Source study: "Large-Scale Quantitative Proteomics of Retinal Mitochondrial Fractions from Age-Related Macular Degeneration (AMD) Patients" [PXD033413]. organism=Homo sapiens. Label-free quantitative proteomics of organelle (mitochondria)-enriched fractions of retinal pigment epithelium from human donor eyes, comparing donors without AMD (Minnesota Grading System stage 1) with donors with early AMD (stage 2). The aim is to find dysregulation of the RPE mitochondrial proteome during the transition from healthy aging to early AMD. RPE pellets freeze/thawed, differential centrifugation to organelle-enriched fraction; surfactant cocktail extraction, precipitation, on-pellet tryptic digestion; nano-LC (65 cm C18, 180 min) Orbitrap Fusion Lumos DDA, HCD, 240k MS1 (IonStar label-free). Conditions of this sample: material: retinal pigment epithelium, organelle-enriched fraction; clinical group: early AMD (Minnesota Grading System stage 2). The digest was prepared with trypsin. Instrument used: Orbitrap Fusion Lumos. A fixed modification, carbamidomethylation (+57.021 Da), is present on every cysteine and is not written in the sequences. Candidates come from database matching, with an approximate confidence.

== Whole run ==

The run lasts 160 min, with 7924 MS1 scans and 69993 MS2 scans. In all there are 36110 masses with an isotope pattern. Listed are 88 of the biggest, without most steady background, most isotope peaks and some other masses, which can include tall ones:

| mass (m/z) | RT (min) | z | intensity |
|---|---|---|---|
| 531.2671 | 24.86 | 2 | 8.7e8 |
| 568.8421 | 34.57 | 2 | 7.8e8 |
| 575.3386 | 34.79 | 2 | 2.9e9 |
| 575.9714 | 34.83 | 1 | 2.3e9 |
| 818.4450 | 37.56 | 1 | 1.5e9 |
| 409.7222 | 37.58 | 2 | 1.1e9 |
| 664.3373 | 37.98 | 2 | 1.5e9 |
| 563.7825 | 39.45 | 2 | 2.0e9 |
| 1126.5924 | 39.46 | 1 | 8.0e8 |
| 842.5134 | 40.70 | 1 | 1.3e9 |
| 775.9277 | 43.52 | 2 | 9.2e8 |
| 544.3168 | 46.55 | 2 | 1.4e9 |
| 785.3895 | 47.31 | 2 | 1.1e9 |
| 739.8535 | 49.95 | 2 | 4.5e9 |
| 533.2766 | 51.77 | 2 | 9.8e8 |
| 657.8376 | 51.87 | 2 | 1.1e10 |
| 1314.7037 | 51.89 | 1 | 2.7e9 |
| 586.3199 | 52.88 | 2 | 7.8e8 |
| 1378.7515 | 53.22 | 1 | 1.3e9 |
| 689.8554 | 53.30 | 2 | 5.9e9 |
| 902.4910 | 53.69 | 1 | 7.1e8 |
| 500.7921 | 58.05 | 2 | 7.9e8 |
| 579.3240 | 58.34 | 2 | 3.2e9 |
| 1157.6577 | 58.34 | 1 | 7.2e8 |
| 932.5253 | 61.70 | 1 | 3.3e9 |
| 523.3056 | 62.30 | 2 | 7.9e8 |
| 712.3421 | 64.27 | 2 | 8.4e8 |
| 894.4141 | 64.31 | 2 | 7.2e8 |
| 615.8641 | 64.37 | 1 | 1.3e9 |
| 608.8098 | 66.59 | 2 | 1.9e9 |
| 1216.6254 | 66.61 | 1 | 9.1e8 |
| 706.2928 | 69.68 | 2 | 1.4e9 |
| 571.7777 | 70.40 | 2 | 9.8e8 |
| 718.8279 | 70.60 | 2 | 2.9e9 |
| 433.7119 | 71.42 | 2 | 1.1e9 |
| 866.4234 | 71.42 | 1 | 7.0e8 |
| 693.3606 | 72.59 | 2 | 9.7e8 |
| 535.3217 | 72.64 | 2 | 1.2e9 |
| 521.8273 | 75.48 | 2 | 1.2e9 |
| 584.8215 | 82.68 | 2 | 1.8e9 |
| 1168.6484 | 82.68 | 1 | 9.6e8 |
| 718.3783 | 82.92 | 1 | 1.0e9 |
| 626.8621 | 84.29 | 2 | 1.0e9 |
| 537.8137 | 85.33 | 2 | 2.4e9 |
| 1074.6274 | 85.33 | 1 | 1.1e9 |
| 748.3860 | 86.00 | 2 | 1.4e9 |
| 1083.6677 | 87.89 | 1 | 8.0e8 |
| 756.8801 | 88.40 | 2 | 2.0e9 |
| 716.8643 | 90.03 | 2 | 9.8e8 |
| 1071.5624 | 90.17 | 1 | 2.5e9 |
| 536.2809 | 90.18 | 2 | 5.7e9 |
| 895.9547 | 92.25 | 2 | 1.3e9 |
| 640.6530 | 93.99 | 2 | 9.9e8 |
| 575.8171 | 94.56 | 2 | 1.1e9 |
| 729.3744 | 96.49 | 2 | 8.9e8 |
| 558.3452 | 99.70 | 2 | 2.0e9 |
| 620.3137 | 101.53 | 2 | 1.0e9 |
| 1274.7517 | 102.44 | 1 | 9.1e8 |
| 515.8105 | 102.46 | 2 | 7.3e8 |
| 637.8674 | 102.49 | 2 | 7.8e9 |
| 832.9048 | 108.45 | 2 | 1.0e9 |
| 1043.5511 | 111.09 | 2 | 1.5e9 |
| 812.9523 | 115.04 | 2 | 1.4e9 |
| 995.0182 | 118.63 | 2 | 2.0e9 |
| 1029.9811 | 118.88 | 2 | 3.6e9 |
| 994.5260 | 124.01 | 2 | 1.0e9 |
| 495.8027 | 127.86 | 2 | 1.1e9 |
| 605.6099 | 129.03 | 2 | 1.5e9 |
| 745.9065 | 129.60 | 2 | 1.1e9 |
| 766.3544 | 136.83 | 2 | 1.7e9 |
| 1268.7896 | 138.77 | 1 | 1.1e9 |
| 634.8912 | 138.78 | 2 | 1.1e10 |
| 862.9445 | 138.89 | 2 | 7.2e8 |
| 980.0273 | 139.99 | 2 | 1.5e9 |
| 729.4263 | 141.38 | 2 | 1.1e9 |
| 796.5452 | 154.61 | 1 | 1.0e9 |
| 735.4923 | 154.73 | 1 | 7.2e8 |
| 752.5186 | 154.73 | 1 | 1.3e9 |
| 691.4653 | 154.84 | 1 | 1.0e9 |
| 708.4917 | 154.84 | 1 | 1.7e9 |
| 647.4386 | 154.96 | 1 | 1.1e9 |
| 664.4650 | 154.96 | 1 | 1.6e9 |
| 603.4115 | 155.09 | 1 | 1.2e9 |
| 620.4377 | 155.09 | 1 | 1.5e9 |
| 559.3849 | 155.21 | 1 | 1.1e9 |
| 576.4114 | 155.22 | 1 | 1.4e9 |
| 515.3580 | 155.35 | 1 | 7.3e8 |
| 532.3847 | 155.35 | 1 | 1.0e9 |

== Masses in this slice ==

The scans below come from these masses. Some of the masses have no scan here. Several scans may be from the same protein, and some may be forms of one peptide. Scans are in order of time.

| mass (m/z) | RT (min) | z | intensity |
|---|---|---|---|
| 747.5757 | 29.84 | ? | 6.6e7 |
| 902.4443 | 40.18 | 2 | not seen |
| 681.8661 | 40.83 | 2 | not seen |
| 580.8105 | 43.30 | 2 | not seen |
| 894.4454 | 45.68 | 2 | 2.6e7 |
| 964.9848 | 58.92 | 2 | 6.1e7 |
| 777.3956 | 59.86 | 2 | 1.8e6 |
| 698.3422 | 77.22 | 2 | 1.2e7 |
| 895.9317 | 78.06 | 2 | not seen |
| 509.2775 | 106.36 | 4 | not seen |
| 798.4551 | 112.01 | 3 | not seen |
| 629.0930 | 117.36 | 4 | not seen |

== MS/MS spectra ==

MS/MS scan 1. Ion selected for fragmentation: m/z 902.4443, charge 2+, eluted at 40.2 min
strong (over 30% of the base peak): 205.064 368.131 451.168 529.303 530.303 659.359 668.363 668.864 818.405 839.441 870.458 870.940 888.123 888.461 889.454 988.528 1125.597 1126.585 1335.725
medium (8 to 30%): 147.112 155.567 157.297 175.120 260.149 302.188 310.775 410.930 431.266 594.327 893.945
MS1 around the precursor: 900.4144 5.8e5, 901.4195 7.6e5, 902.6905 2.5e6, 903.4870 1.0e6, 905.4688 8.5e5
Annotation:
mz,ion
147.112,y1
205.064,b2
368.131,b3
431.266,y4
451.168,b4-H2O
594.327,y5
659.359,y12-H2O²⁺
668.363,y12²⁺
668.864,y12²⁺ isotope
818.405,y7
889.454,y8
893.945,p-NH3²⁺
988.528,y9
1125.597,y10
1335.725,y12
Peptide call: M(+15.99)GYTPLHVASHYGNIK - 0.99

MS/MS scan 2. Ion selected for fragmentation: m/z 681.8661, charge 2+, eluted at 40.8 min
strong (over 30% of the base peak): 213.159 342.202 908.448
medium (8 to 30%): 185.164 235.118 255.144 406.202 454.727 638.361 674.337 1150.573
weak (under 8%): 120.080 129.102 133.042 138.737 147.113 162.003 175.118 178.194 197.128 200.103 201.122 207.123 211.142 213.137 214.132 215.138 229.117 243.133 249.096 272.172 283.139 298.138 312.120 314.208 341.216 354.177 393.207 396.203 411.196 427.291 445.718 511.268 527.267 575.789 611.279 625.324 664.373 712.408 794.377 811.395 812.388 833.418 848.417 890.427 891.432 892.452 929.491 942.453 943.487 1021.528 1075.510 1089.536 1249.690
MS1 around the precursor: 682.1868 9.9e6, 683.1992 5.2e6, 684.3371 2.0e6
Annotation:
mz,ion
120.080,imm(F)
175.118,y1
185.164,a2
201.122,internal-VE-CO
207.123,internal-PH-CO
211.142,internal-IP
213.159,b2
215.138,internal-EI-CO
229.117,internal-VE
235.118,internal-PH
243.133,internal-EI
314.208,a3
342.202,b3
406.202,y7²⁺
445.718,y8-H2O²⁺
454.727,y8²⁺
511.268,y9²⁺
527.267,y5
575.789,y10²⁺
625.324,y11²⁺
674.337,y6
794.377,y7-NH3
811.395,y7
890.427,y8-H2O
908.448,y8
1021.528,y9
1150.573,y10
Peptide call: IVEIPHFASHGR - 0.99

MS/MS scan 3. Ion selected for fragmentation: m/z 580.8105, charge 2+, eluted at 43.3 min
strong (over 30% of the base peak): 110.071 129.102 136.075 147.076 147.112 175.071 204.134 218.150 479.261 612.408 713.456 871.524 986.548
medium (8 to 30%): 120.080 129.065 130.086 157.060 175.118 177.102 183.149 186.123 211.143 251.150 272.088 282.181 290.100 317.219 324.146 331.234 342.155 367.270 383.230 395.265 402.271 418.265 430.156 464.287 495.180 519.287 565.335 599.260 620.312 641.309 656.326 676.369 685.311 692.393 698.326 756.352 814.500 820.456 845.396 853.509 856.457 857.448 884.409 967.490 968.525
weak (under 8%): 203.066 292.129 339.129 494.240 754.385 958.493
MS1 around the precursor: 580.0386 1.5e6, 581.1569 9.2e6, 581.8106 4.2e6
Annotation:
mz,ion
129.102,y1-H2O
130.086,y1-NH3
147.076,a2
147.112,y1
157.060,b2-H2O
175.071,b2
183.149,internal-PL-CO
203.066,internal-SD
211.143,internal-PL
218.150,y2
272.088,b3-H2O
282.181,internal-PLA
290.100,b3
331.234,y3
383.230,internal-TPLA
395.265,internal-PLAI
402.271,y4
430.156,b5-H2O
612.408,y6
713.456,y7
814.500,y8
853.509,y9-H2O
871.524,y9
986.548,y10
Peptide call: SSDGTTPLAIAK - 0.99

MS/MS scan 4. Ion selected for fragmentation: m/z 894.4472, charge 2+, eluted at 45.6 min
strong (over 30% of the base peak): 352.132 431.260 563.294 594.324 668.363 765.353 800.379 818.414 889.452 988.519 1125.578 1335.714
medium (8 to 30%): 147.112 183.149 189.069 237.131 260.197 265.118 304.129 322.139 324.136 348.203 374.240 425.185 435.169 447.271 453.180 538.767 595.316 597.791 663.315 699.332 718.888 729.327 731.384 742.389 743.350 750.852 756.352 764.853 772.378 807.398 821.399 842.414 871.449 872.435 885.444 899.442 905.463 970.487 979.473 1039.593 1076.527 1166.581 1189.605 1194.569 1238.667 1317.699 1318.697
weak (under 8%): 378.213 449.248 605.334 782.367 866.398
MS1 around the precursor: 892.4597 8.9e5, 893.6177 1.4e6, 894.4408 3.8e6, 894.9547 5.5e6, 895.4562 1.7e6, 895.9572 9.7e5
Relative to scan 1, this peptide measures about 15.99 Da lighter. The peaks in common include that scan's y4, y5, y7, y8, y9, y10, y12 and y12²⁺. Shifted by that mass: that scan's b2 to 189.069, b3 to 352.132.
Annotation:
mz,ion
147.112,y1
189.069,b2
260.197,y2
265.118,internal-YT
304.129,internal-GYT-H2O
322.139,internal-GYT
324.136,a3
348.203,internal-PLH
352.132,b3
374.240,y3
425.185,a4
431.260,y4
435.169,b4-H2O
447.271,internal-PLHV
449.248,internal-TPLH
453.180,b4
563.294,y10²⁺
594.324,y5
597.791,b11²⁺
663.315,b6
668.363,y12²⁺
718.888,y13²⁺
731.384,y6
764.853,b14²⁺
765.353,b14²⁺ isotope
772.378,a7
782.367,b7-H2O
800.379,b7
818.414,y7
821.399,b15²⁺
871.449,y8-H2O
872.435,y8-NH3
885.444,p-H2O²⁺
889.452,y8
899.442,b8
970.487,b9
988.519,y9
1125.578,y10
1166.581,a11
1194.569,b11
1238.667,y11
1317.699,y12-H2O
1318.697,y12-NH3
1335.714,y12
Peptide call: MGYTPLHVASHYGNIK - 0.99

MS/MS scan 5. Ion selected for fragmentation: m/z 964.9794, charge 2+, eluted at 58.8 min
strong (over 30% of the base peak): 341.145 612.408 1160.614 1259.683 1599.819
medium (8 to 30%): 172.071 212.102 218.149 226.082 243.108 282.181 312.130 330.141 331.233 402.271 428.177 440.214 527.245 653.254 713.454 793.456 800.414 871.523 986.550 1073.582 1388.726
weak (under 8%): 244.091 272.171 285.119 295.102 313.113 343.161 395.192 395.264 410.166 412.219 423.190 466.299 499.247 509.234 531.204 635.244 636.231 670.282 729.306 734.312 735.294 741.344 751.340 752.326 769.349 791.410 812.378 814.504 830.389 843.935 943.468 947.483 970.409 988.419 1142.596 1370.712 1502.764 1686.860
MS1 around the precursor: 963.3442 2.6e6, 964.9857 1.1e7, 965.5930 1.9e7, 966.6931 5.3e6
Relative to scan 3, this peptide measures about 768.34 Da heavier. Recurring here: scan 3's y2, y3, y4, y6, y7, y8, y9 and y10.
Annotation:
mz,ion
172.071,b2
212.102,internal-PN
218.149,y2
226.082,b3-NH3
243.108,b3
244.091,internal-NE
282.181,internal-PLA
312.130,b4-H2O
313.113,b4-NH3
330.141,b4
331.233,y3
341.145,internal-PNE
343.161,internal-NEV
395.264,internal-PLAI
402.271,y4
410.166,b5-NH3
428.177,internal-SPNE
440.214,internal-PNEV
466.299,internal-PLAIA
527.245,internal-PNEVS
612.408,y6
653.254,b7-NH3
670.282,b7
713.454,y7
751.340,b8-H2O
752.326,b8-NH3
769.349,b8
791.410,y16-H2O²⁺
800.414,y16²⁺
814.504,y8
843.935,y17²⁺
871.523,y9
986.550,y10
1073.582,y11
1142.596,y12-H2O
1160.614,y12
1259.683,y13
1370.712,y14-H2O
1388.726,y14
1502.764,y15
1599.819,y16
1686.860,y17
Peptide call: NGASPNEVSSDGTTPLAIAK - 0.99

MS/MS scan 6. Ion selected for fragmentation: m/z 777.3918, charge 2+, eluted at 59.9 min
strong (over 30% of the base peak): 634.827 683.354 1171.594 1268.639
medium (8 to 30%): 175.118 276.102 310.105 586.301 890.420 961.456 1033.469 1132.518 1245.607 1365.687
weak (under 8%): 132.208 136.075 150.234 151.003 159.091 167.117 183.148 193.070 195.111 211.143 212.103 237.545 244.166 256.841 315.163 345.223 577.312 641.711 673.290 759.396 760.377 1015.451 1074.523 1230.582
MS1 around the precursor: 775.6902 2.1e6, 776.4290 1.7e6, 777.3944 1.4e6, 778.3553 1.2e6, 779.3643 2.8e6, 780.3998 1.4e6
Annotation:
mz,ion
167.117,internal-PP-CO
175.118,y1
183.148,internal-PL-CO
195.111,internal-PP
211.143,internal-PL
586.301,y11²⁺
634.827,y12²⁺
683.354,y13²⁺
890.420,y8
961.456,y9
1171.594,y11
1268.639,y12
1365.687,y13
Peptide call: STPPPLAEEEGLASR - 0.99

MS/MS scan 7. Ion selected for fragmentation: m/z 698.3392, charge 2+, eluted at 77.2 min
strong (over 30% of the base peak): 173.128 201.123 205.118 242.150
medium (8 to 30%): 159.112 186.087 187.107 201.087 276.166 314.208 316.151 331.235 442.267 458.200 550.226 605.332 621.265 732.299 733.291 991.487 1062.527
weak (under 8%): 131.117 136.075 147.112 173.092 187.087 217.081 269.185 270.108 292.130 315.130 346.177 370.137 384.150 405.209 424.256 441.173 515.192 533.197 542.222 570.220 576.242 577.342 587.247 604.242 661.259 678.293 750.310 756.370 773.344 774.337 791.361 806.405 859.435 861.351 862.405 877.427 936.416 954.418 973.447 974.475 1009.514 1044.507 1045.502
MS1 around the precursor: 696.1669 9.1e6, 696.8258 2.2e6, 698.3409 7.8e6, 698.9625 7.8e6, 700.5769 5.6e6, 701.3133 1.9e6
Annotation:
mz,ion
136.075,imm(Y)
173.092,internal-AE-CO
173.128,a2
186.087,internal-AN
187.107,y2-H2O
201.087,internal-AE
201.123,b2
205.118,y2
217.081,internal-ES
242.150,internal-LQ
292.130,internal-QY
314.208,b3
315.130,internal-NAE
316.151,y3-H2O
424.256,b4-H2O
442.267,b4
605.332,b5
773.344,y9-H2O
774.337,y9-NH3
791.361,y9
806.405,b8
859.435,b9-H2O
936.416,y10-H2O
954.418,y10
991.487,b10
1044.507,b11-H2O
1045.502,b11-NH3
1062.527,b11
Peptide call: SLLQYGGSANAESV - 0.99

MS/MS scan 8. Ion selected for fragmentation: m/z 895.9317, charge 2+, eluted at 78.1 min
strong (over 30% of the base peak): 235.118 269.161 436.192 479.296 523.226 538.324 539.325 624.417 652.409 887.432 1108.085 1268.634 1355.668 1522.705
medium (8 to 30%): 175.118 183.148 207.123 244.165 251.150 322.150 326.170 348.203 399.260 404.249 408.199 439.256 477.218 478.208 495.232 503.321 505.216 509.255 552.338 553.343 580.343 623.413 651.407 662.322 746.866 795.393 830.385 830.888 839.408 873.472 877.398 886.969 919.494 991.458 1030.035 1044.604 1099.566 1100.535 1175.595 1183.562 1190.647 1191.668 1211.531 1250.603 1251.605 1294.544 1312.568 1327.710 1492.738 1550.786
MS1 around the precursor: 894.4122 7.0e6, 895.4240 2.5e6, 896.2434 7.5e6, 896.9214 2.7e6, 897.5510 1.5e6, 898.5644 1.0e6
Annotation:
mz,ion
207.123,internal-PH-CO
235.118,internal-PH
251.150,y2-H2O
269.161,y2
322.150,internal-SPH
348.203,internal-PLH
408.199,a5
436.192,b5
479.296,y4
495.232,a6
505.216,b6-H2O
523.226,b6
580.343,y5
746.866,y13²⁺
795.393,y14²⁺
830.385,b16²⁺
830.888,b16²⁺ isotope
877.398,b9
887.432,p-NH3²⁺
1100.535,y9
1211.531,b12
1251.605,y11-NH3
1268.634,y11
1294.544,b13-H2O
1312.568,b13
1355.668,y12
1492.738,y13
1522.705,b15
Peptide call: GGSPHSPAWNGYTPLHI - 0.99

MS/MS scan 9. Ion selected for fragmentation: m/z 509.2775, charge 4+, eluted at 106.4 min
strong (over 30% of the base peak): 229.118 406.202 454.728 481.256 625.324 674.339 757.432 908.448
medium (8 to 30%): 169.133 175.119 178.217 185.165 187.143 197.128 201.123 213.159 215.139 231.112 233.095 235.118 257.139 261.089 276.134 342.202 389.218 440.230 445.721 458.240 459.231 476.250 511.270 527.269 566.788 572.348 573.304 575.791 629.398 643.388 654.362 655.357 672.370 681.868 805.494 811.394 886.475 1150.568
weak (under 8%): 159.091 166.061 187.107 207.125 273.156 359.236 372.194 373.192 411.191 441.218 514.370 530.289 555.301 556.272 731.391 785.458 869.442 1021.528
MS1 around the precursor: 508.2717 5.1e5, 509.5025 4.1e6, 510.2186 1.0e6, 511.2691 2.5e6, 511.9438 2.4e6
Compared with scan 2, the neutral mass is about 671.36 Da heavier. The peaks in common include scan 2's y7²⁺, y8, y8²⁺, y9, y9²⁺, y10, y10²⁺ and y11²⁺.
Annotation:
mz,ion
169.133,internal-PV-CO
175.119,y1
185.165,internal-VI-CO
197.128,internal-PV
201.123,internal-LS
207.125,internal-PH-CO
213.159,internal-VI
229.118,internal-VE
235.118,internal-PH
276.134,b2
342.202,internal-IVE
372.194,b3-NH3
389.218,b3
406.202,y7²⁺
445.721,y8-H2O²⁺
454.728,y8²⁺
458.240,b4-H2O
476.250,b4
511.270,y9²⁺
527.269,y5
556.272,b5-NH3
566.788,y10-H2O²⁺
573.304,b5
575.791,y10²⁺
625.324,y11²⁺
654.362,b6-H2O
672.370,b6
674.339,y6
681.868,y12²⁺
785.458,b7
811.394,y7
908.448,y8
1021.528,y9
1150.568,y10
Peptide call: QFLSPVIVEIPHFASHGR - 0.99

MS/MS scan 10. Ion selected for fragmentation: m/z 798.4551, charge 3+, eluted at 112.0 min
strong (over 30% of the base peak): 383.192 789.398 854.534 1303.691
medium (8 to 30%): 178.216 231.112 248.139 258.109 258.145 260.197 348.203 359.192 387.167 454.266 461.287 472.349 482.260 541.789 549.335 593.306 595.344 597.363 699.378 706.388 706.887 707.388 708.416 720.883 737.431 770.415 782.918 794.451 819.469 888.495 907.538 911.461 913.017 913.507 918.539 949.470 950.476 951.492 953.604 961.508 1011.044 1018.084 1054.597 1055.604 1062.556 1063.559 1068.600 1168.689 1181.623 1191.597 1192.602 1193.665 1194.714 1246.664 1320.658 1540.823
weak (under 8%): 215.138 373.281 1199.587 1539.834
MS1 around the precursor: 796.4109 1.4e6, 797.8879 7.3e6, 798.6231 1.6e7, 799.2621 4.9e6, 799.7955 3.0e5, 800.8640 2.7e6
Annotation:
mz,ion
258.145,b3
260.197,y2
348.203,internal-PLH
359.192,b4
373.281,y3
383.192,internal-PVAD
461.287,internal-PLHL
472.349,y4
482.260,internal-PVADV
595.344,internal-PVADVL
706.388,b7
720.883,b14²⁺
770.415,b15²⁺
819.469,b8
854.534,y8
913.017,y17²⁺
918.539,b9
953.604,y9
961.508,b19²⁺
1011.044,b20²⁺
1018.084,y19²⁺
1068.600,y20²⁺
1246.664,b12
1303.691,b13
1539.834,b15
Peptide call: SGLTPLHLVAQEGHVPVADVLIK - 0.99

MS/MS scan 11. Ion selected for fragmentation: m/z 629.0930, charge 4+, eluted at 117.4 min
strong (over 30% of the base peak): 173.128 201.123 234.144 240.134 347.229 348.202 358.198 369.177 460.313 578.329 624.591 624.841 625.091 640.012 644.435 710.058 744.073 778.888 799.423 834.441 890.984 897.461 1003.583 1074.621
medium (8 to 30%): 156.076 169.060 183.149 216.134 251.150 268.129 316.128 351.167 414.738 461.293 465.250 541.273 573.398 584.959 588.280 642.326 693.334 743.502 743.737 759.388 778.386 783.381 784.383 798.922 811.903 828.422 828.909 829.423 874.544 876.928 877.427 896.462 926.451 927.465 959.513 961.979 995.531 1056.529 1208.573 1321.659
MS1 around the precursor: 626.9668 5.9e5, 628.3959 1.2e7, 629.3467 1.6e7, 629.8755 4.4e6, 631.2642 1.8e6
Annotation:
mz,ion
169.060,b2-NH3
173.128,internal-VT-CO
201.123,internal-VT
216.134,y2-H2O
234.144,y2
251.150,internal-LH
268.129,b3-NH3
347.229,y3
348.202,internal-PLH
358.198,b7-H2O²⁺
369.177,b4-NH3
414.738,b8-H2O²⁺
460.313,y4
465.250,b5-H2O
573.398,y5
578.329,b6-H2O
624.591,p-H2O⁴⁺
624.841,p-NH3⁴⁺
625.091,p-NH3⁴⁺ isotope
640.012,y18³⁺
644.435,y6
710.058,y20³⁺
743.502,y7
743.737,y21³⁺
744.073,y21³⁺ isotope
798.922,y15²⁺
799.423,y15²⁺ isotope
811.903,b16-NH3²⁺
834.441,y16²⁺
874.544,y8
876.928,b17-H2O²⁺
877.427,b17-NH3²⁺
890.984,y17²⁺
959.513,y18²⁺
961.979,b19-H2O²⁺
1003.583,y9
1074.621,y10
Peptide call: QGVTPLHLAAQEGHAEMVALLLSK - 0.99

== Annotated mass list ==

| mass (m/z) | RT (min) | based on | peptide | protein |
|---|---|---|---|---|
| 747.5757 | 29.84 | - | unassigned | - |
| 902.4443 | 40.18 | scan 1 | M(+15.99)GYTPLHVASHYGNIK | ANK1 |
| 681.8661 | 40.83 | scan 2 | IVEIPHFASHGR | ANK1 |
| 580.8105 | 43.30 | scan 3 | SSDGTTPLAIAK | ANK1 |
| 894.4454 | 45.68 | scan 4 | MGYTPLHVASHYGNIK | ANK1 |
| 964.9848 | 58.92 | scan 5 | NGASPNEVSSDGTTPLAIAK | ANK1 |
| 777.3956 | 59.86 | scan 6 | STPPPLAEEEGLASR | ANK1 |
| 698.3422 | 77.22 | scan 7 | SLLQYGGSANAESV | ANK1 |
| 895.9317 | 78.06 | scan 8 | GGSPHSPAWNGYTPLHI | ANK1 |
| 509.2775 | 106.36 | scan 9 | QFLSPVIVEIPHFASHGR | ANK1 |
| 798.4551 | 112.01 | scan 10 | SGLTPLHLVAQEGHVPVADVLIK | ANK1 |
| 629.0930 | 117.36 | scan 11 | QGVTPLHLAAQEGHAEMVALLLSK | ANK1 |

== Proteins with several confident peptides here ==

- Scans 1, 2, 3, 4, 5, 6, 7, 8, 9, 10 and 11: 10 peptides of Ankyrin-1 (ANK1, P16157). These scans cover residues 592-608, 620-657, 667-689, 700-715, 756-775, 960-974 and 984-1001 of its 1881 residues.